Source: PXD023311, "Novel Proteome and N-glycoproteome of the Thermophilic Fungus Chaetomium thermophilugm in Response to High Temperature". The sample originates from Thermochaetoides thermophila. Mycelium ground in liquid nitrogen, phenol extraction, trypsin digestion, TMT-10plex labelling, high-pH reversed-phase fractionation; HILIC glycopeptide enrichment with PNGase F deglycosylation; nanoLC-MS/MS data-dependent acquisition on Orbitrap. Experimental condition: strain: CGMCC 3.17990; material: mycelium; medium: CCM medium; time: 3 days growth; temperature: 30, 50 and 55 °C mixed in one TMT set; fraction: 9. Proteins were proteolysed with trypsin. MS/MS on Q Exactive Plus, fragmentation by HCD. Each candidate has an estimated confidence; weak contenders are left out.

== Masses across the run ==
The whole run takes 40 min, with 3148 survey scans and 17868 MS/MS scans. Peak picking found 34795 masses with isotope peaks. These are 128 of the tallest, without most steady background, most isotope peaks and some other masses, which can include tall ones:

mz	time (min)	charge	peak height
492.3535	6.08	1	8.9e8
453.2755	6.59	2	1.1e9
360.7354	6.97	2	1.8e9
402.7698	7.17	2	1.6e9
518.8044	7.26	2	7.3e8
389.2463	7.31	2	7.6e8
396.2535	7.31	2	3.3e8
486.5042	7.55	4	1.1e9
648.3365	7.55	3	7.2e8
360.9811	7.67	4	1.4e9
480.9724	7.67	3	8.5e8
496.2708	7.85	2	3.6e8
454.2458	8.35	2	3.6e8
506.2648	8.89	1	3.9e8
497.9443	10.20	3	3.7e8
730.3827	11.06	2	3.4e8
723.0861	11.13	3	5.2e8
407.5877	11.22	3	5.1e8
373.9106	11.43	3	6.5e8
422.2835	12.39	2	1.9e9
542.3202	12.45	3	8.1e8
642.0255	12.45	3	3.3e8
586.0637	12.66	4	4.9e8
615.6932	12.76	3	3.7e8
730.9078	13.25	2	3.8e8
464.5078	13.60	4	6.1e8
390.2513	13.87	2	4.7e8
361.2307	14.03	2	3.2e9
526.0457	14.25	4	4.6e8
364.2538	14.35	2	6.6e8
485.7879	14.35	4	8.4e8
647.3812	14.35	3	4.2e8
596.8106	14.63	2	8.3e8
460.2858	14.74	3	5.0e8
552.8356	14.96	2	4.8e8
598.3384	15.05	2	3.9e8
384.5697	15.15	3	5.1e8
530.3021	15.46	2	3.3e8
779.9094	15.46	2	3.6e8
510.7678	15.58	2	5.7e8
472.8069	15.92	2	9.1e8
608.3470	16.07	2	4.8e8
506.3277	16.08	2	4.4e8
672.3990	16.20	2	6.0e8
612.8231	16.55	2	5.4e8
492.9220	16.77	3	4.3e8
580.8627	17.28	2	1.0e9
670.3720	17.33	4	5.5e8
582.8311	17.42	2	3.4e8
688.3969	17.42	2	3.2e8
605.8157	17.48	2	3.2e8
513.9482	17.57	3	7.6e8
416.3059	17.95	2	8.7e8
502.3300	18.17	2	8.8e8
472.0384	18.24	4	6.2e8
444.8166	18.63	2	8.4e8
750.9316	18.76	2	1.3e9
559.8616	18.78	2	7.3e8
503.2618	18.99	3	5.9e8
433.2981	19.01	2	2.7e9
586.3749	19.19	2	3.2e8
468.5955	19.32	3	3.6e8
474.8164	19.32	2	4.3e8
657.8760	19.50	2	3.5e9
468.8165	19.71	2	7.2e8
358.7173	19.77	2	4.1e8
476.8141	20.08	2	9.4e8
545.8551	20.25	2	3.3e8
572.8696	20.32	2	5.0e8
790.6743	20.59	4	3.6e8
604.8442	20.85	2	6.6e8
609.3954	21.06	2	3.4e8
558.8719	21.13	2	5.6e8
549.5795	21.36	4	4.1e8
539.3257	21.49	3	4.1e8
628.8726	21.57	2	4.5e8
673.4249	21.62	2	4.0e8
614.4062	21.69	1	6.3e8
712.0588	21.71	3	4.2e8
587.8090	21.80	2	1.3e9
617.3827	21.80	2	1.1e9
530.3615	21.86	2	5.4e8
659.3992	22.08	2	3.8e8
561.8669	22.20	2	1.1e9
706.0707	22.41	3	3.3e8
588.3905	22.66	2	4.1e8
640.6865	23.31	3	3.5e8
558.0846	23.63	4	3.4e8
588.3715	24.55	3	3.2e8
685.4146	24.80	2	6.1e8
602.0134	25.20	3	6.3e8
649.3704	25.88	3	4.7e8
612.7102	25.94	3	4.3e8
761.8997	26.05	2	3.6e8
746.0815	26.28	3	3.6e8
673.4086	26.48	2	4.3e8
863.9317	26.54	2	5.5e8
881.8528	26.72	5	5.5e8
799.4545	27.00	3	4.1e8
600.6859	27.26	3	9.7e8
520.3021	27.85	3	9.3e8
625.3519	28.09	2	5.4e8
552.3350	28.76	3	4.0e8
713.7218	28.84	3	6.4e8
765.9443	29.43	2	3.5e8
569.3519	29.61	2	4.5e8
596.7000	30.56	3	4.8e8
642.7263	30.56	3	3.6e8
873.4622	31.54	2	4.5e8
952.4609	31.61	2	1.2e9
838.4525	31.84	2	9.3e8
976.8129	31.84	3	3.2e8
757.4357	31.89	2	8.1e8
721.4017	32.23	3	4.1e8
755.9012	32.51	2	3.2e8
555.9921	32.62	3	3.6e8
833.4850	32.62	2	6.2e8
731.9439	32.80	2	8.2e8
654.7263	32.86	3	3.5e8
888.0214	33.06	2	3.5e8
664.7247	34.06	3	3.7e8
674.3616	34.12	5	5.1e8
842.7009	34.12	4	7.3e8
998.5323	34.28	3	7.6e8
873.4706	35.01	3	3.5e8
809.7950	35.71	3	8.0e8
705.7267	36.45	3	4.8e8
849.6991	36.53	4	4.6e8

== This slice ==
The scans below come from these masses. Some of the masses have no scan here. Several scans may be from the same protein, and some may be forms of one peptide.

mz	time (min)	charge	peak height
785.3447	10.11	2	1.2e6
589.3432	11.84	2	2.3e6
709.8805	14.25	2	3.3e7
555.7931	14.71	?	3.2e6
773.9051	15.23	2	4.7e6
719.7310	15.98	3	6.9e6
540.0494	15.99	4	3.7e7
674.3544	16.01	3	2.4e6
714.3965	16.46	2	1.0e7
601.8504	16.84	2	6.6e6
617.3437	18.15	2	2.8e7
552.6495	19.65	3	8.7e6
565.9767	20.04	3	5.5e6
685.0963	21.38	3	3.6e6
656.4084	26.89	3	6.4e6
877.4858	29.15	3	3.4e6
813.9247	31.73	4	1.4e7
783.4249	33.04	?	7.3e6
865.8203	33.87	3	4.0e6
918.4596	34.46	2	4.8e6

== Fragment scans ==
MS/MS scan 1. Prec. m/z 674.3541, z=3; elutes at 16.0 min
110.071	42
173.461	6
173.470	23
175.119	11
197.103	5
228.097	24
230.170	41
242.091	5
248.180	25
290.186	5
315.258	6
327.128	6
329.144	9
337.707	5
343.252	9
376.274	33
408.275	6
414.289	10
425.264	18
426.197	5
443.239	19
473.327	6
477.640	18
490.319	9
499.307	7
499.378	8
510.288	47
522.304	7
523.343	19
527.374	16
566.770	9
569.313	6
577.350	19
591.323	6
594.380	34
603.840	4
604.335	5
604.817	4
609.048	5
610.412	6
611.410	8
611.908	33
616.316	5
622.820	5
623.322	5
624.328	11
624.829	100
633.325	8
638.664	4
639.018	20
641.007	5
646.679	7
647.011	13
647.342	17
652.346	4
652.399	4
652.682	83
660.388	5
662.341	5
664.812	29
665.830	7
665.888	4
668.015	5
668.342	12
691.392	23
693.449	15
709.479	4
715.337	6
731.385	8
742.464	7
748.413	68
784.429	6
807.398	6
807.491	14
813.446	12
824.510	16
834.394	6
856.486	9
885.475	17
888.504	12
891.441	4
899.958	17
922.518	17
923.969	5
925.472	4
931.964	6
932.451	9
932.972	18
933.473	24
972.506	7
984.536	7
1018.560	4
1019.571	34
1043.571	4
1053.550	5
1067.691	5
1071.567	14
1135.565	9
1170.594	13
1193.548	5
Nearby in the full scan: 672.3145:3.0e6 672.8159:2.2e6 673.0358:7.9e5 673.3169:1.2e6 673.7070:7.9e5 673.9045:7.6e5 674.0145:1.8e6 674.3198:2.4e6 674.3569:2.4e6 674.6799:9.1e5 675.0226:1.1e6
Interpreted peaks: y1 (376.274), y2 (490.319), y3 (577.350), y4 (691.392), y5 (748.413), y6 (885.475), y6++ (443.239), y7 (972.506), y8++ (566.770), b1 (343.252), b2 (414.289), b3 (527.374), b6 (888.504), b8 (1135.565), y5-NH3 (731.385), y10-H2O++ (664.812), b4-CH4SO (610.412), b5-CH4SO (709.479), b6-CH4SO (824.510), b7-CH4SO (984.536), b8-CH4SO (1071.567), a1 (315.258), a3 (499.378), parent-CH4SO+++ (652.682), parent-H2O+++ (668.015), parent-NH3+++ (668.342), imm. H (110.071), cleaved tag (230.170), b4-CH4SO M+1 (611.410)
Leading candidate: [+229.1629]-LAIM[+15.9949]VDC[+57.0215]SHGNSNK[+229.1629] with an M+1 precursor
Estimated probability: 0.90
Other candidates: none in contention

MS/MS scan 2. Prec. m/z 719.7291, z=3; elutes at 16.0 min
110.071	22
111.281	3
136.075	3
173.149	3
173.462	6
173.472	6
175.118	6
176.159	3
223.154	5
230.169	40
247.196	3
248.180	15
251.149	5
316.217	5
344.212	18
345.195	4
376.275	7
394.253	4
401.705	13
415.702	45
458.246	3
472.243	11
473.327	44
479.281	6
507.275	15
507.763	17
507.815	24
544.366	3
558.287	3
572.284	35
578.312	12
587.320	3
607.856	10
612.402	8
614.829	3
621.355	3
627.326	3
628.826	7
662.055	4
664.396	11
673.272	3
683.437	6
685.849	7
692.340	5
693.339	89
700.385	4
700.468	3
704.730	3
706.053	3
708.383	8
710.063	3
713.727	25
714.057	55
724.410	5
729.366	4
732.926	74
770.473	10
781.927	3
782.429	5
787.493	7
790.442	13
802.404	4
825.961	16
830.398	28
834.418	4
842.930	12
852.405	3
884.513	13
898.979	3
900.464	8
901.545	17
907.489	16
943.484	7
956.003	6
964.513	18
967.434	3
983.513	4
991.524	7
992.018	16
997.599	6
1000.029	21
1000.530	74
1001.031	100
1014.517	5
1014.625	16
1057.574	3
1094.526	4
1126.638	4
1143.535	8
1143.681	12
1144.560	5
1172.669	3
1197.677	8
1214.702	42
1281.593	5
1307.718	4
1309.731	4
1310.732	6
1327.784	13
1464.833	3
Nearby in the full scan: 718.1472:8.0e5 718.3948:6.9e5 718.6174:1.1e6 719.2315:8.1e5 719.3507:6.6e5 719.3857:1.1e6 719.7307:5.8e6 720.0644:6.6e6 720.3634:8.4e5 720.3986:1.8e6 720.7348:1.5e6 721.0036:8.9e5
Interpreted peaks: y1 (376.275), y2 (473.327), y4 (700.468), y5 (787.493), y5++ (394.253), y6 (901.545), y7 (1014.625), y7++ (507.815), y9 (1214.702), y9++ (607.856), y10 (1327.784), y10++ (664.396), y11 (1464.833), y11++ (732.926), y12++ (790.442), y13++ (825.961), y14++ (907.489), b1 (344.212), b2 (507.275), b3 (578.312), b4 (693.339), b5 (830.398), b5++ (415.702), b6 (943.484), b6++ (472.243), b7 (1014.517), b7++ (507.763), b8++ (572.284), b9++ (628.826), b10++ (685.849), b11++ (729.366), b13++ (842.930), y3-NH3 (612.402), y4-NH3 (683.437), y5-NH3 (770.473), y6-NH3 (884.513), y7-NH3 (997.599), y8-NH3 (1126.638), y9-NH3 (1197.677), y11-NH3++ (724.410), y12-NH3++ (781.927), y14-NH3++ (898.979), b13-NH3++ (834.418), a1 (316.217), a2 (479.281), a5 (802.404), parent-H2O+++ (713.727), parent-NH3+++ (714.057), int. HI-CO (223.154), int. HI (251.149), imm. H (110.071), imm. Y (136.075), cleaved tag (230.169), y12-NH3++ M+1 (782.429)
Leading candidate: [+229.1629]-NYADHIAELNSARPK[+229.1629]
Estimated probability: 0.99
Other candidates: none in contention

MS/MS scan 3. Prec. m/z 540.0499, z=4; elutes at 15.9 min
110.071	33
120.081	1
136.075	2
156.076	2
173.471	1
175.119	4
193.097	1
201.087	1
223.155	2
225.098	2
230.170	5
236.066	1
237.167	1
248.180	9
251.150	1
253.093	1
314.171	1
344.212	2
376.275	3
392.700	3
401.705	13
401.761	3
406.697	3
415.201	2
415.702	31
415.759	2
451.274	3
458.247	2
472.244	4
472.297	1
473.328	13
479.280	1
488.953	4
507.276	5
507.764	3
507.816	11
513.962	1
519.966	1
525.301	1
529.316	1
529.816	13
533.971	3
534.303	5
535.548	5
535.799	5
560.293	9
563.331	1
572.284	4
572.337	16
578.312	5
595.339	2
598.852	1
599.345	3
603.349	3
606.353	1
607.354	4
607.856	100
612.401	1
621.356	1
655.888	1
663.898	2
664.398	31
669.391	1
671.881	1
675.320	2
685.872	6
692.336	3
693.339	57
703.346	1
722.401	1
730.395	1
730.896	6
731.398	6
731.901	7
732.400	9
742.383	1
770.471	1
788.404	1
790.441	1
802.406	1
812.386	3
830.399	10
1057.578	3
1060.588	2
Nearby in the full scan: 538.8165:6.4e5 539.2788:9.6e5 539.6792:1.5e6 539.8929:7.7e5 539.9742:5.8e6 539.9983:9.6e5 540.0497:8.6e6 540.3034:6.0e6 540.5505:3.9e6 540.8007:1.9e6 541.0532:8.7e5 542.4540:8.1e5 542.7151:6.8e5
Same neutral mass as scan 2, in a different charge state and at about the same time. The peaks in common include scan 2's b7++, b8++, y1, y2, y7++, y9++, y10++ and y12++.
Interpreted peaks: y1 (376.275), y2 (473.328), y2++ (237.167), y6++ (451.274), y7++ (507.816), y8++ (572.337), y9++ (607.856), y10++ (664.398), y11+++ (488.953), y12++ (790.441), b1 (344.212), b2 (507.276), b3 (578.312), b4 (693.339), b5 (830.399), b5++ (415.702), b6++ (472.244), b7++ (507.764), b8++ (572.284), y3-NH3 (612.401), y5-NH3 (770.471), y8-H2O++ (563.331), y9-H2O++ (598.852), y9-NH3++ (599.345), y10-NH3++ (655.888), b5-H2O (812.386), b5-H2O++ (406.697), a2 (479.280), a5 (802.406), parent-H2O++++ (535.548), parent-NH3++++ (535.799), int. AE (201.087), int. HI-CO (223.155), int. DH-CO (225.098), int. HI (251.150), int. DH (253.093), int. IAE (314.171), imm. H (110.071), imm. Y (136.075), cleaved tag (230.170)
Leading candidate: [+229.1629]-NYADHIAELNSARPK[+229.1629]
Estimated probability: 0.99
Other candidates: none in contention

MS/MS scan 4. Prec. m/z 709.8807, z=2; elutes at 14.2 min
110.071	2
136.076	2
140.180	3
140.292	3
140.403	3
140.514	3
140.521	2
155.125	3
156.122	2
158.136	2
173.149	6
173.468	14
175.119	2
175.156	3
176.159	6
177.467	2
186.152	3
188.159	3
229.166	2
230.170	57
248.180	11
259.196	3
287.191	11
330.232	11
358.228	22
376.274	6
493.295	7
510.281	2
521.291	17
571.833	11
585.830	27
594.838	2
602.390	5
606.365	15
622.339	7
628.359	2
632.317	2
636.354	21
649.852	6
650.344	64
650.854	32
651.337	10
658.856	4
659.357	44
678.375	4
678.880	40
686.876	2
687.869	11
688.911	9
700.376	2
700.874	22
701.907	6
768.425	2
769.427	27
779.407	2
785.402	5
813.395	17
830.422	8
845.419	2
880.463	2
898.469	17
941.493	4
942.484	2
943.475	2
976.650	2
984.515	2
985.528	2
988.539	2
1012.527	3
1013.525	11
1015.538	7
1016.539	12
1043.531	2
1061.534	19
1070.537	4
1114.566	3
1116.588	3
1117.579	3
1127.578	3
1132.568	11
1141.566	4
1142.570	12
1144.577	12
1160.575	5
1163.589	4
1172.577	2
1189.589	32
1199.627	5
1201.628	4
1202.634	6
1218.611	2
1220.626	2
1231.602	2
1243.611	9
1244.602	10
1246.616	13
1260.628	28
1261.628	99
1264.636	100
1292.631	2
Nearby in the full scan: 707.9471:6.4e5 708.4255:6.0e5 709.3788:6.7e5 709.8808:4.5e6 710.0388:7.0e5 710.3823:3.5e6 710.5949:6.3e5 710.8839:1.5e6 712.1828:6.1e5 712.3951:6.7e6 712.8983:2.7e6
Interpreted peaks: y3 (606.365), y4 (769.427), y5 (898.469), y6 (1061.534), y7 (1132.568), b1 (287.191), b2 (358.228), b3 (521.291), b5 (813.395), b6++ (585.830), y5-H2O (880.463), y6-H2O (1043.531), y7-H2O (1114.566), b4-H2O (632.317), a1 (259.196), a2 (330.232), a3 (493.295), a5 (785.402), parent-H2O++ (700.874), int. EYK[+229.1629]E (779.407), imm. Y (136.076), cleaved tag (230.170)
Leading candidate: [+229.1629]-GAYEYK[+229.1629]ET
Estimated probability: 0.99
Other candidates: none in contention

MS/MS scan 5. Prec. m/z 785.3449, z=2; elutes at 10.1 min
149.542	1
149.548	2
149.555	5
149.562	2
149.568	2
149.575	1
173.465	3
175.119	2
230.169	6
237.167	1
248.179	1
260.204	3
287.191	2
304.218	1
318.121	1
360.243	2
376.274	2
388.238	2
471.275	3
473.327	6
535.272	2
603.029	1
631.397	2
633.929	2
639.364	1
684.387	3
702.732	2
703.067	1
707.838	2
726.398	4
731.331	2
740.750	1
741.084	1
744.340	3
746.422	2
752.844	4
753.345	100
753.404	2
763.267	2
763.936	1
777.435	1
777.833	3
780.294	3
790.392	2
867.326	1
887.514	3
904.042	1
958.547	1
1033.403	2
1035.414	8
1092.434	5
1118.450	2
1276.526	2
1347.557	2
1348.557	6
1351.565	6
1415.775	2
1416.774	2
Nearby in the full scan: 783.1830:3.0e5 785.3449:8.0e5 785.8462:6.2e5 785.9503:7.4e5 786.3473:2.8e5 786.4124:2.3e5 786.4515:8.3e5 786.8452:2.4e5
Interpreted peaks: y1 (175.119), y6 (780.294), y7 (867.326), y9 (1035.414), b1 (287.191), b2 (388.238), b3 (535.272), b6 (790.392), y2-NH3 (318.121), y6-NH3 (763.267), y10-CH4SO (1118.450), b3-CH4SO (471.275), b5-CH4SO (639.364), b6-CH4SO (726.398), a2 (360.243), parent-CH4SO++ (753.345), cleaved tag (230.169)
Leading candidate: [+229.1629]-GTM[+15.9949]PASPC[+57.0215]GMC[+57.0215]R
Estimated probability: 0.90
Other candidates: none in contention

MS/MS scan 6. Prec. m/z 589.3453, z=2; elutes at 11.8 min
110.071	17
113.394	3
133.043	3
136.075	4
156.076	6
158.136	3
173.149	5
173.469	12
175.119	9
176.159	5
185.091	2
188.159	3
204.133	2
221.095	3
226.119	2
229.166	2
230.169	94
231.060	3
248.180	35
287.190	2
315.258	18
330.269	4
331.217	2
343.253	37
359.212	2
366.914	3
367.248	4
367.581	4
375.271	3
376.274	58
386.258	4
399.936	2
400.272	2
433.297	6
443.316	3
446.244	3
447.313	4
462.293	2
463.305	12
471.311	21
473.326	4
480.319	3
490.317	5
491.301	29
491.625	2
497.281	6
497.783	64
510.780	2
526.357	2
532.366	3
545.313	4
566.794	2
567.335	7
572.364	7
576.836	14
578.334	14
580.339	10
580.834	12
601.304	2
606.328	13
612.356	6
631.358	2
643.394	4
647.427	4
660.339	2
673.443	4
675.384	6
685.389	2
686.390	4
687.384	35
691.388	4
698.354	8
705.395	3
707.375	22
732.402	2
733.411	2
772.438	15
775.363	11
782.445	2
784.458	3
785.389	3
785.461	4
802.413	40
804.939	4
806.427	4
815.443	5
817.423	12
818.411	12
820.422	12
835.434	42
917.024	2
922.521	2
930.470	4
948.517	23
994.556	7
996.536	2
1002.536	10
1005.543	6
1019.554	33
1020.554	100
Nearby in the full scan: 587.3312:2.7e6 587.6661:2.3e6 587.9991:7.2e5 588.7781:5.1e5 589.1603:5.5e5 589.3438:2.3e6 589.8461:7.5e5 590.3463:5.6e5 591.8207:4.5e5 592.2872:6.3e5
Interpreted peaks: y1 (376.274), y2 (491.301), y3 (578.334), y4 (707.375), b1 (287.190), b2 (400.272), b3 (471.311), b5 (687.384), b6 (802.413), a3 (443.316), parent-H2O++ (580.339), parent-NH3++ (580.834), cleaved tag (230.169)
Leading candidate: [+229.1629]-GIAESDK[+229.1629]
Estimated probability: 0.80
Other candidates: none in contention

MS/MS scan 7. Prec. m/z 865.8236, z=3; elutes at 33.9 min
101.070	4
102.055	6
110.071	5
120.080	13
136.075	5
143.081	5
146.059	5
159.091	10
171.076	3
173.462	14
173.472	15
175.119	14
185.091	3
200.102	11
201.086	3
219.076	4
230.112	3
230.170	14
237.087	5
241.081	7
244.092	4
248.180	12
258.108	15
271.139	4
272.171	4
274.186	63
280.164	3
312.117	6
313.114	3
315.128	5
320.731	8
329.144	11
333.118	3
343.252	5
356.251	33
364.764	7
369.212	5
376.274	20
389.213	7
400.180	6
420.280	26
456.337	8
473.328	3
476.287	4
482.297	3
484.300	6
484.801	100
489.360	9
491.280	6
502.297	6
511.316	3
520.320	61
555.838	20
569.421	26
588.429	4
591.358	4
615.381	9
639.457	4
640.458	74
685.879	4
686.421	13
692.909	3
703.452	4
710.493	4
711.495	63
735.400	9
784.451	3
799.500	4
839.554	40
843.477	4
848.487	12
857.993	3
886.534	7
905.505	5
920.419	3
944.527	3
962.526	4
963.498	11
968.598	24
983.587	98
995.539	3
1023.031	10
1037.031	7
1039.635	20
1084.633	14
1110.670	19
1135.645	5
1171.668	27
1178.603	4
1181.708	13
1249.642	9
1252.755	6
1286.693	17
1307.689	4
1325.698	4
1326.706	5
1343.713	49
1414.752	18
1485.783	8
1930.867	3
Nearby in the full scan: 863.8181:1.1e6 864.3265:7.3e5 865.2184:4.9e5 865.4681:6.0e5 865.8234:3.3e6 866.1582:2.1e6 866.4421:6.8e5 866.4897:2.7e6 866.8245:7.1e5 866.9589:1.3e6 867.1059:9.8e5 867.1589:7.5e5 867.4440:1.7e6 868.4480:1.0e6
Interpreted peaks: y1 (175.119), y2 (274.186), y3 (389.213), y4 (502.297), y5 (615.381), y6 (686.421), y7 (799.500), y8 (886.534), y9 (983.587), y10 (1084.633), y11 (1171.668), y12 (1286.693), y13 (1343.713), y14 (1414.752), y15 (1485.783), b1 (343.252), b2 (456.337), b3 (569.421), b4 (640.458), b5 (711.495), b6 (839.554), b7 (968.598), b8 (1039.635), b9 (1110.670), b10 (1181.708), y13-H2O (1325.698), int. AA (143.081), int. PS (185.091), int. AQ (200.102), int. EA (201.086), int. QE-CO (230.112), int. AGD (244.092), int. QE (258.108), int. AAQ (271.139), int. AAGD (315.128), int. AQE (329.144), int. PSLA (369.212), int. AAQE (400.180), int. PSLAI (482.297), imm. Q (101.070), imm. E (102.055), cleaved tag (230.170), y13-H2O M+1 (1326.706)
Leading candidate: [+229.1629]-LILAAQEAAAAGDSTPSLAIIDVR
Estimated probability: 0.99
Other candidates: none in contention

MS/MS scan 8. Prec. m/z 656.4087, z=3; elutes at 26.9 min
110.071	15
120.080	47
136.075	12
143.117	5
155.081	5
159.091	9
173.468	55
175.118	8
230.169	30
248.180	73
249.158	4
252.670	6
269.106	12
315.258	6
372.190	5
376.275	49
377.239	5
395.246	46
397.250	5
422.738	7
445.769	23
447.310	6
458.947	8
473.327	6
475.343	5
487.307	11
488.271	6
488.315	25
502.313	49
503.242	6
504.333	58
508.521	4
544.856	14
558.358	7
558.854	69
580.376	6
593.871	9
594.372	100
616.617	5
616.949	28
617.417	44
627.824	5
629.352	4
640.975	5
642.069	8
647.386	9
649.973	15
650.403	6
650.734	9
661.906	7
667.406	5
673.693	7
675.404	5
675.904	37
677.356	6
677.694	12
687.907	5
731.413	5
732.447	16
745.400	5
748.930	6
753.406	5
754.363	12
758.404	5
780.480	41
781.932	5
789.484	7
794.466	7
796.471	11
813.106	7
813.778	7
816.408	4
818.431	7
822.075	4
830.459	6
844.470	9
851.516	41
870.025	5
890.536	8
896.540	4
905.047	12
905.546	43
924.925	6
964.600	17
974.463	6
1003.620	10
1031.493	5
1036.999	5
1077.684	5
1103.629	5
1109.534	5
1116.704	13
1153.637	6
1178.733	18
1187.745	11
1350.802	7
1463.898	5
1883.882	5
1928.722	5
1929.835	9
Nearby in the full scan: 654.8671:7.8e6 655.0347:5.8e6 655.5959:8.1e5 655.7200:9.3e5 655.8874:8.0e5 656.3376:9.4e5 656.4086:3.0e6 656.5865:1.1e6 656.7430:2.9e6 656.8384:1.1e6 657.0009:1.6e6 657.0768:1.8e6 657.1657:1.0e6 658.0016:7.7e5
Interpreted peaks: y1 (376.275), y2 (504.333), y2++ (252.670), y3 (617.417), y4 (780.480), y5 (851.516), y6 (964.600), y7 (1077.684), y8 (1178.733), y9++ (647.386), b3 (789.484), b3++ (395.246), b4 (890.536), b4++ (445.769), b5 (1003.620), b5++ (502.313), b6 (1116.704), b6++ (558.854), b7 (1187.745), b7++ (594.372), b8 (1350.802), b8++ (675.904), b9 (1463.898), b9++ (732.447), b10++ (796.471), y2-NH3 (487.307), parent-H2O+++ (650.403), parent-NH3+++ (650.734), imm. Y (136.075), cleaved tag (230.169)
Leading candidate: [+229.1629]-SK[+229.1629]DTLIAYLQK[+229.1629]
Estimated probability: 0.99
Other candidates: none in contention

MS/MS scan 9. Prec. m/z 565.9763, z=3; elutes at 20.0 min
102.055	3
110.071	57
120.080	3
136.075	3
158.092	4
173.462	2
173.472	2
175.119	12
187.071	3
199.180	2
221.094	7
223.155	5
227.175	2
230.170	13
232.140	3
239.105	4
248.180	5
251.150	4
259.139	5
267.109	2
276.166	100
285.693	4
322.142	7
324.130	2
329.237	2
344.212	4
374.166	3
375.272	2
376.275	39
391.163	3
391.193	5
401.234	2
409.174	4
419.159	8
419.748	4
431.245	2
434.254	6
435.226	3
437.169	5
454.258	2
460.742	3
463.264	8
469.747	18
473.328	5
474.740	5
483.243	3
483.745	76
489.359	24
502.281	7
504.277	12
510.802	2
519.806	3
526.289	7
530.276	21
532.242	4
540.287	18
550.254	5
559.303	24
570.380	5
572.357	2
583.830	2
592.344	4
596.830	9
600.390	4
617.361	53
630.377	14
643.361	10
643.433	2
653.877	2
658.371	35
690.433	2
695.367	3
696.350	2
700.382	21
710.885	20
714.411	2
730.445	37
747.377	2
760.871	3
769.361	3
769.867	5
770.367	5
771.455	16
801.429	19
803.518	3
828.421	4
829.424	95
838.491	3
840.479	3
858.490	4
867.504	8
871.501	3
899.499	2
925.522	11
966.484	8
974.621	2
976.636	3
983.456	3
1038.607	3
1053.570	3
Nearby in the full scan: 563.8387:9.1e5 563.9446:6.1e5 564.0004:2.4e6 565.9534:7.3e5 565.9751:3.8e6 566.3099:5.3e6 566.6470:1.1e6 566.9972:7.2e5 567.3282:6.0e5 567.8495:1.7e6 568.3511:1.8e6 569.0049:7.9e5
Interpreted peaks: y1 (175.119), y2 (276.166), y3 (391.193), y4 (504.277), y5 (617.361), y6 (730.445), y7 (867.504), y7++ (434.254), y9 (1053.570), y10++ (583.830), b1 (344.212), b2 (401.234), b3 (530.276), b4 (643.361), b5 (700.382), b6 (829.424), b7 (966.484), b7++ (483.745), b8++ (540.287), b9++ (596.830), b11++ (710.885), y1-NH3 (158.092), y2-NH3 (259.139), y3-NH3 (374.166), b7-H2O++ (474.740), a3 (502.281), a6 (801.429), int. GE (187.071), int. IL-CO (199.180), int. HI-CO (223.155), int. IL (227.175), int. HI (251.150), int. EH (267.109), int. GEH (324.130), imm. E (102.055), imm. H (110.071), cleaved tag (230.170)
Leading candidate: [+229.1629]-NGELGEHILLDTR
Estimated probability: 0.99
Other candidates: none in contention

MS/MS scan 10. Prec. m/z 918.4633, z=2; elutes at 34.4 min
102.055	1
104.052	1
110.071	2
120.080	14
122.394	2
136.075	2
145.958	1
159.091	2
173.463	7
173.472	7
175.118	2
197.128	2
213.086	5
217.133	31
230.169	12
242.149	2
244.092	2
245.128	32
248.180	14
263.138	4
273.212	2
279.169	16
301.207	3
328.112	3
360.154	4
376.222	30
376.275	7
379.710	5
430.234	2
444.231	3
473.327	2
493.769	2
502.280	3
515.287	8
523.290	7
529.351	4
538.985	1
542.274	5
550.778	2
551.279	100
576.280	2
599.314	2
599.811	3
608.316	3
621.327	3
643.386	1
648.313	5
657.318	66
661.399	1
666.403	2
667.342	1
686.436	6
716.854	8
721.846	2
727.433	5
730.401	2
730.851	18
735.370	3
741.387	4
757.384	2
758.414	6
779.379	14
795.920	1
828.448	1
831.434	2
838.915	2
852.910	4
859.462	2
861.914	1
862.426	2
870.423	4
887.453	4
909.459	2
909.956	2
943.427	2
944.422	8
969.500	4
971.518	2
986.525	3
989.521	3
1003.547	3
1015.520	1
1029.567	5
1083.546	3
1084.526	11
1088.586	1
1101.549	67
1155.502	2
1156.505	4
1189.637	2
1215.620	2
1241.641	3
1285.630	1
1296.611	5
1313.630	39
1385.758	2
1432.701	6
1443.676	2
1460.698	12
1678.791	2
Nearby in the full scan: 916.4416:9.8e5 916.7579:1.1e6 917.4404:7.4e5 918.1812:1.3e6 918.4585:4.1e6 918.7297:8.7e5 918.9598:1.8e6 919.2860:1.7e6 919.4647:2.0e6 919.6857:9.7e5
Interpreted peaks: y2 (279.169), y3 (376.222), y4 (523.290), y6 (735.370), b1 (301.207), b3 (643.386), b4 (758.414), b5 (887.453), b6 (986.525), b6++ (493.769), b7 (1101.549), b7++ (551.279), b9 (1313.630), b9++ (657.318), b10 (1460.698), b10++ (730.851), b11++ (779.379), b12++ (852.910), b4-NH3 (741.387), b5-NH3 (870.423), b6-NH3 (969.500), b7-H2O (1083.546), b7-NH3 (1084.526), b7-H2O++ (542.274), b9-NH3 (1296.611), b9-H2O++ (648.313), b10-NH3 (1443.676), b10-H2O++ (721.846), a1 (273.212), a5 (859.462), a9 (1285.630), a10 (1432.701), parent-H2O++ (909.459), int. DP (213.086), int. FP-CO (217.133), int. FP (245.128), int. DPD (328.112), int. PDF (360.154), imm. E (102.055), imm. F (120.080), imm. W (159.091), cleaved tag (230.169), parent-H2O++ M+1 (909.956)
Leading candidate: [+229.1629]-AWRDEVDPDFPFI
Estimated probability: 0.99
Other candidates: none in contention

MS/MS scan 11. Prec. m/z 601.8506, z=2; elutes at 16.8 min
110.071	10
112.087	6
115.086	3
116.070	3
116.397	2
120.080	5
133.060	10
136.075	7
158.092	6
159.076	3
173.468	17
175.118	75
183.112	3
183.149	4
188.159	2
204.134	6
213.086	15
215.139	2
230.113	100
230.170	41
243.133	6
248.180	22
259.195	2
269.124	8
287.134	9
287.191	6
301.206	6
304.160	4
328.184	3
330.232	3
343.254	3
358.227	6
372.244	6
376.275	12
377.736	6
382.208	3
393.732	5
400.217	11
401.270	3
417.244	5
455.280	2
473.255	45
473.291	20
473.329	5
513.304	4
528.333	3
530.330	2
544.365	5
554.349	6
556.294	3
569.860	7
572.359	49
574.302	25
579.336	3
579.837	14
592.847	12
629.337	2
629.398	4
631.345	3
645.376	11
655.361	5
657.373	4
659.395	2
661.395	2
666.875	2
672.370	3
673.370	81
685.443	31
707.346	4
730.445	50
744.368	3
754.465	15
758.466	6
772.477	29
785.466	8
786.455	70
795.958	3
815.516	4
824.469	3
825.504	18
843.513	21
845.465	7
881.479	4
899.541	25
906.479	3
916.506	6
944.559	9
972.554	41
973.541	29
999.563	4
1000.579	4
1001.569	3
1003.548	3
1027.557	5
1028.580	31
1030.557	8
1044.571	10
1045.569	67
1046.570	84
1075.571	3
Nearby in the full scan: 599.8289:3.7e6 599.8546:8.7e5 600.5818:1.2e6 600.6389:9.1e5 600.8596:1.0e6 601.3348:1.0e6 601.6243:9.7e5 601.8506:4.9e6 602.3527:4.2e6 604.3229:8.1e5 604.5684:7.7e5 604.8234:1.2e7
Interpreted peaks: y1 (175.118), y2 (304.160), y3 (417.244), y4 (530.330), y5 (629.398), y6 (730.445), y7 (845.465), y8 (916.506), b1 (287.191), b2 (358.227), b3 (473.255), b4 (574.302), b5 (673.370), b6 (786.455), b7 (899.541), b8 (1028.580), y1-NH3 (158.092), y2-NH3 (287.134), y3-NH3 (400.217), y4-NH3 (513.304), b4-H2O (556.294), b5-H2O (655.361), a1 (259.195), a2 (330.232), a5 (645.376), a8 (1000.579), parent-H2O++ (592.847), imm. R-NH3 (112.087), cleaved tag (230.170)
Leading candidate: [+229.1629]-GADTVILER
Estimated probability: 0.99
Other candidates: none in contention

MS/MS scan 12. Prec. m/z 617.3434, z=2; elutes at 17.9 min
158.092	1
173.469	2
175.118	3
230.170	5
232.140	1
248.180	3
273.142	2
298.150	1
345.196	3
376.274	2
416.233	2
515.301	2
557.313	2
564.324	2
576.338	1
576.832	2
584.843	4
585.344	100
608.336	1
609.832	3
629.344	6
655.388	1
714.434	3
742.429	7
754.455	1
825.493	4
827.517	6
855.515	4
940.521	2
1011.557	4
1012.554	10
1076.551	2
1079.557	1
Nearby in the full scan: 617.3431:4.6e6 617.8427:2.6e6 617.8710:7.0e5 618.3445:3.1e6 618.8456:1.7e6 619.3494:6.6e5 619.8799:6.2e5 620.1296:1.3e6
Interpreted peaks: y1 (175.118), y2 (232.140), b1 (345.196), b2 (416.233), b3 (515.301), b4 (629.344), b5 (742.429), b6 (855.515), y1-NH3 (158.092), y6-CH4SO (655.388), y7-CH4SO (754.455), y8-CH4SO (825.493), a5 (714.434), a6 (827.517), parent-CH4SO++ (585.344), parent-H2O++ (608.336), cleaved tag (230.170)
Leading candidate: [+229.1629]-DAVNIIM[+15.9949]GR
Estimated probability: 0.99
Other candidates: none in contention

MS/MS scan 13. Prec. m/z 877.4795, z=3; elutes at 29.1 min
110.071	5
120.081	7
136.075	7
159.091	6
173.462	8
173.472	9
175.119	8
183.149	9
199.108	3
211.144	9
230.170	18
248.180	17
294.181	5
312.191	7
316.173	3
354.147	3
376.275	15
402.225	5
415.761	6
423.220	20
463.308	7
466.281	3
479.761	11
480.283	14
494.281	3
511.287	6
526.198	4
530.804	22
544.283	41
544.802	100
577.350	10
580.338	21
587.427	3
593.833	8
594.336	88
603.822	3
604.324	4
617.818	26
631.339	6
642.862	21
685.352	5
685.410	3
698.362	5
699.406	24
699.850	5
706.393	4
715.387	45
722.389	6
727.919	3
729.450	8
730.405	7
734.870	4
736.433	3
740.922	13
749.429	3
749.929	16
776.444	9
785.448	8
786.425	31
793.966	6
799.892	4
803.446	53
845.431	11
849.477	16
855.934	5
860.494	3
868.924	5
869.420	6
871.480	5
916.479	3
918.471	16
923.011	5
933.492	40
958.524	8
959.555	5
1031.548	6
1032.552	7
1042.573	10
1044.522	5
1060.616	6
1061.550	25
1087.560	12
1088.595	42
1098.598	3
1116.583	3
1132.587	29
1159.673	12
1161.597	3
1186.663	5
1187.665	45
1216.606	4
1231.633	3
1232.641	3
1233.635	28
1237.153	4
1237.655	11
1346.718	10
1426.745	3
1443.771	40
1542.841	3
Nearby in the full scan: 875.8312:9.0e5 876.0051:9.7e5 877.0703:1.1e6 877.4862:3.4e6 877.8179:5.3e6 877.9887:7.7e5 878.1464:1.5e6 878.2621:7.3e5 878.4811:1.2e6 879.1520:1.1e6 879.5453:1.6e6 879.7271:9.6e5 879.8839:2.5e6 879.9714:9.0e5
Interpreted peaks: y1 (175.119), y6 (715.387), y7 (786.425), y8 (933.492), y9 (1061.550), y10 (1132.587), y11 (1233.635), y12 (1346.718), y13 (1443.771), y13++ (722.389), y14 (1542.841), b1 (587.427), b4++ (415.761), b5 (959.555), b5++ (480.283), b6 (1088.595), b6++ (544.802), b7 (1187.665), b7++ (594.336), b8++ (642.862), b9++ (699.406), b10++ (749.929), b11++ (785.448), b12++ (849.477), b13++ (923.011), b14++ (958.524), y4-NH3 (544.283), y6-NH3 (698.362), y9-NH3 (1044.522), y11-NH3 (1216.606), y13-NH3 (1426.745), b10-H2O++ (740.922), b11-H2O++ (776.444), a7 (1159.673), parent-H2O+++ (871.480), int. PL-CO (183.149), int. PL (211.144), int. PLT-H2O (294.181), int. PLT (312.191), int. PLTAQ (511.287), imm. F (120.081), imm. W (159.091), cleaved tag (230.170)
Leading candidate: [+229.1629]-K[+229.1629]GGEEEVPLTAQFAPGSWLR
Estimated probability: 0.99
Other candidates: none in contention
Probable co-eluting peptide: [+229.1629]-TYHVDLEFYAEIDPENSK[+229.1629] (3+), giving y1 (376.275), y2 (463.308), b2 (494.281), y3 (577.350), b3 (631.339), y4 (706.393), b4 (730.405), y5 (803.446), b5 (845.431), y6 (918.471), y7 (1031.548), b7 (1087.560), y9 (1231.633)

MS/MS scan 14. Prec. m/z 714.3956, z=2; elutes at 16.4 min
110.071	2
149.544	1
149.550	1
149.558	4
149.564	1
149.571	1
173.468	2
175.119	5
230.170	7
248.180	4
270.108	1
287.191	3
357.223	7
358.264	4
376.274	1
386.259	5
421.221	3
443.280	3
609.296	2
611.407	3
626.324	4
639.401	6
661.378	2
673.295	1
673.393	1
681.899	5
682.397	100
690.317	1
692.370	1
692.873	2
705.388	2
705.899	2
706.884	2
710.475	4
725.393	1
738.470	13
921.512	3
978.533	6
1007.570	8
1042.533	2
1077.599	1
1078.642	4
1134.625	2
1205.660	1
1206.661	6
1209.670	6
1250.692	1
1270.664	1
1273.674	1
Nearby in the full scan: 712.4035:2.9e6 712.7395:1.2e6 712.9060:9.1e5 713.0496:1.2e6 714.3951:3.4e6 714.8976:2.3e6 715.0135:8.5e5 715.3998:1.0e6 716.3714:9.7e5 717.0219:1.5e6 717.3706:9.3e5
Interpreted peaks: y1 (175.119), y3 (421.221), y6 (690.317), y10 (1042.533), b1 (287.191), b2 (386.259), b3 (443.280), b5 (639.401), b6 (738.470), b9 (1007.570), y3-CH4SO (357.223), y6-CH4SO (626.324), y6-NH3 (673.295), y7-CH4SO (725.393), y9-CH4SO (921.512), y10-CH4SO (978.533), y11-CH4SO (1077.599), a2 (358.264), a5 (611.407), a6 (710.475), parent-CH4SO++ (682.397), parent-H2O++ (705.388), int. PGD (270.108), cleaved tag (230.170)
Leading candidate: [+229.1629]-GVGPVVPGDVM[+15.9949]R
Estimated probability: 0.99
Other candidates: none in contention

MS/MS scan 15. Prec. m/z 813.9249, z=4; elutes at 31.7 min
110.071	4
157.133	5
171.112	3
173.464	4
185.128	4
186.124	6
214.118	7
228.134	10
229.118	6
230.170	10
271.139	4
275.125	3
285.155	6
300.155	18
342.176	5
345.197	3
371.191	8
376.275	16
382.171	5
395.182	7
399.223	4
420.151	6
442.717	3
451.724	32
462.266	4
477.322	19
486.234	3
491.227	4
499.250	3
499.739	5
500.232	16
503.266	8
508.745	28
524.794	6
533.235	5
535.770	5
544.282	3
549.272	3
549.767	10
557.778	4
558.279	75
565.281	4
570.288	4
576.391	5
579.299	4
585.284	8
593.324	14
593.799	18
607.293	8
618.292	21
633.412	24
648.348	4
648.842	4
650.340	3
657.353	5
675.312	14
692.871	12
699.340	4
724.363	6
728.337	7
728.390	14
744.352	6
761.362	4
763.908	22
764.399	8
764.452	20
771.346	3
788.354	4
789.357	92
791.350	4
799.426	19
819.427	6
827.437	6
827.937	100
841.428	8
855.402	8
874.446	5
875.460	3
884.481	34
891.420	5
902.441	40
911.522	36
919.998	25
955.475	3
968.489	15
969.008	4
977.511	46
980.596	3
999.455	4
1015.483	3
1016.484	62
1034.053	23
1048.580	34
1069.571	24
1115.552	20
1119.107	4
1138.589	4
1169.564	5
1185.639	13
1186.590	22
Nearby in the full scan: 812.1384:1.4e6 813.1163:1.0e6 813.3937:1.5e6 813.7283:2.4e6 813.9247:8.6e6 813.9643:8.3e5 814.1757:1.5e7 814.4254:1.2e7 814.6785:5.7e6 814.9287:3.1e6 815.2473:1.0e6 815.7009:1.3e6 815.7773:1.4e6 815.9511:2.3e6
Interpreted peaks: y1 (376.275), y2 (477.322), y3 (576.391), y4 (633.412), y5 (764.452), y6 (911.522), y7 (1048.580), y7++ (524.794), y8 (1185.639), y8++ (593.324), y9++ (657.353), y10++ (692.871), y11++ (728.390), y12++ (763.908), y13++ (799.426), y14++ (827.937), y15++ (884.481), y16++ (919.998), y17++ (977.511), y18++ (1034.053), y19++ (1069.571), y20++ (1119.107), b1 (345.197), b3 (503.266), b4 (618.292), b5 (675.312), b6 (789.357), b7 (902.441), b8 (1016.484), b9 (1115.552), b10 (1186.590), y9-H2O++ (648.348), y9-NH3++ (648.842), y14-NH3++ (819.427), b3-NH3 (486.234), b6-H2O (771.346), b8-NH3 (999.455), b10-NH3 (1169.564), a6 (761.362), a7 (874.446), int. AI-CO (157.133), int. VA (171.112), int. AI (185.128), int. NV-CO (186.124), int. NV (214.118), int. NL (228.134), int. ID (229.118), int. AAQ (271.139), int. HH (275.125), int. GNL (285.155), int. AID (300.155), int. NLN (342.176), int. AIDA (371.191), int. VAID (399.223), imm. H (110.071), cleaved tag (230.170)
Leading candidate: [+229.1629]-N[+0.9840]GTDGNLNVAIDAIGAAAAQHHFMGVTK[+229.1629]
Estimated probability: 0.98
Other candidates: none in contention

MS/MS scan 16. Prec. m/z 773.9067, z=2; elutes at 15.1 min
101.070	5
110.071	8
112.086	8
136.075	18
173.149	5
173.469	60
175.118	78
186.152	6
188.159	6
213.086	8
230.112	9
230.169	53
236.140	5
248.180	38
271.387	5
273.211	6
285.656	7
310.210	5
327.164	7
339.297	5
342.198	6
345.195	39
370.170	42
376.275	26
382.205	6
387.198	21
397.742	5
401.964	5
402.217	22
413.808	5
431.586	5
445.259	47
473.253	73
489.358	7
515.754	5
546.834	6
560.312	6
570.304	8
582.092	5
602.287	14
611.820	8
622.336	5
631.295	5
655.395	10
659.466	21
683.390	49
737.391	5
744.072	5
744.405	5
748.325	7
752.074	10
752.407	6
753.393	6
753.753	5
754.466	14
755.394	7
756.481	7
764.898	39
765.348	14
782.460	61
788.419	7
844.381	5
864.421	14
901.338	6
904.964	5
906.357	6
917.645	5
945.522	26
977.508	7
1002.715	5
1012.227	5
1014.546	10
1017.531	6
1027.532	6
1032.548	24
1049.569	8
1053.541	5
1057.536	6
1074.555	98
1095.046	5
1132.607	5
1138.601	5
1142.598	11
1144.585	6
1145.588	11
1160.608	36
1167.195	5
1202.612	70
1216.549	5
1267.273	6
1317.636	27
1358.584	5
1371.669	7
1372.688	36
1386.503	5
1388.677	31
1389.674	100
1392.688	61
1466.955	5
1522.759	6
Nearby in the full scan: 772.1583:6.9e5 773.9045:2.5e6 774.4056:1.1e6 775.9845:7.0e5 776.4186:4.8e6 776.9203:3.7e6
Interpreted peaks: y1 (175.118), y3 (387.198), y5 (602.287), y6 (765.348), y7 (864.421), y8 (977.508), y9 (1074.555), y10 (1145.588), y11 (1202.612), b1 (345.195), b2 (402.217), b3 (473.253), b4 (570.304), b5 (683.390), b6 (782.460), b7 (945.522), b8 (1032.548), b9 (1160.608), b11 (1372.688), y3-NH3 (370.170), y6-NH3 (748.325), y9-NH3 (1057.536), b8-H2O (1014.546), b9-H2O (1142.598), a3 (445.259), a5 (655.395), a6 (754.466), parent-H2O++ (764.898), int. PD (213.086), int. PIV (310.210), imm. Q (101.070), imm. R-NH3 (112.086), imm. Y (136.075), cleaved tag (230.169)
Leading candidate: [+229.1629]-DGAPIVYSQPDR
Estimated probability: 0.99
Other candidates: none in contention

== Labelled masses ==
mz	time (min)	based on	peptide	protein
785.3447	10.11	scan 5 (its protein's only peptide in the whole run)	[+229.1629]-GTM[+15.9949]PASPC[+57.0215]GMC[+57.0215]R	Cytidine deaminase (G0SCN0) (rests on one peptide)
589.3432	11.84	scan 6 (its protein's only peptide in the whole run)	[+229.1629]-GIAESDK[+229.1629] (uncertain)	Bud22 domain-containing protein (G0SAR6), if the peptide is right (rests on one peptide)
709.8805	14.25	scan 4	[+229.1629]-GAYEYK[+229.1629]ET	Fumarylacetoacetase-like C-terminal domain-containing protein (G0SCC0)
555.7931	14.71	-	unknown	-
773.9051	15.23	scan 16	[+229.1629]-DGAPIVYSQPDR	Putative transcription initiation factor (G0SA94)
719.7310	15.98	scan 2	[+229.1629]-NYADHIAELNSARPK[+229.1629]	Fumarylacetoacetase-like C-terminal domain-containing protein (G0SCC0)
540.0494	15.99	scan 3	[+229.1629]-NYADHIAELNSARPK[+229.1629]	Fumarylacetoacetase-like C-terminal domain-containing protein (G0SCC0)
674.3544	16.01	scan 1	[+229.1629]-LAIM[+15.9949]VDC[+57.0215]SHGNSNK[+229.1629] with an M+1 precursor	Phospho-2-dehydro-3-deoxyheptonate aldolase (G0S988)
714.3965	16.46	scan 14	[+229.1629]-GVGPVVPGDVM[+15.9949]R	Fumarylacetoacetase-like C-terminal domain-containing protein (G0SCC0)
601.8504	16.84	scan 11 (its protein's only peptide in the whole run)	[+229.1629]-GADTVILER	Phospholipid-transporting ATPase (G0S5L6) (rests on one peptide)
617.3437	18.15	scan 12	[+229.1629]-DAVNIIM[+15.9949]GR	Phospho-2-dehydro-3-deoxyheptonate aldolase (G0S988)
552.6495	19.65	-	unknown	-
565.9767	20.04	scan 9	[+229.1629]-NGELGEHILLDTR	uba4
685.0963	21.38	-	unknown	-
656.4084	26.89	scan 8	[+229.1629]-SK[+229.1629]DTLIAYLQK[+229.1629]	Putative transcription initiation factor (G0SA94)
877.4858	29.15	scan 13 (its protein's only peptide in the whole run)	[+229.1629]-K[+229.1629]GGEEEVPLTAQFAPGSWLR	ZW10 C-terminal helical domain-containing protein (G0SGF9) (rests on one peptide)
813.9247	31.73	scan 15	[+229.1629]-N[+0.9840]GTDGNLNVAIDAIGAAAAQHHFMGVTK[+229.1629]	Phospho-2-dehydro-3-deoxyheptonate aldolase (G0S988)
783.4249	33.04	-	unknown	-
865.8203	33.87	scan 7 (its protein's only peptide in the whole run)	[+229.1629]-LILAAQEAAAAGDSTPSLAIIDVR	Phosphoprotein phosphatase-like protein (G0S6T1) (rests on one peptide)
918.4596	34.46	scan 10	[+229.1629]-AWRDEVDPDFPFI	uba4

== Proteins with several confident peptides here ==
- Scans 1, 12 and 15: 3 peptides of Phospho-2-dehydro-3-deoxyheptonate aldolase (CTHT_0044960, G0S988, Chaetomium thermophilum). These scans cover residues 48-56, 193-220 and 267-280 of its 377 residues.
- Scans 2, 3, 4 and 14: 3 peptides of Fumarylacetoacetase-like C-terminal domain-containing protein (CTHT_0056680, G0SCC0, Chaetomium thermophilum). These scans cover residues 28-42, 200-211 and 235-242 of its 242 residues.
- Scans 8 and 16: 2 peptides of Putative transcription initiation factor (CTHT_0041450, G0SA94, Chaetomium thermophilum). These scans cover residues 421-432 and 518-528 of its 663 residues.
- Scans 9 and 10: 2 peptides of Adenylyltransferase and sulfurtransferase uba4 (uba4, G0SC54, Chaetomium thermophilum). These scans cover residues 331-343 and 432-444 of its 444 residues.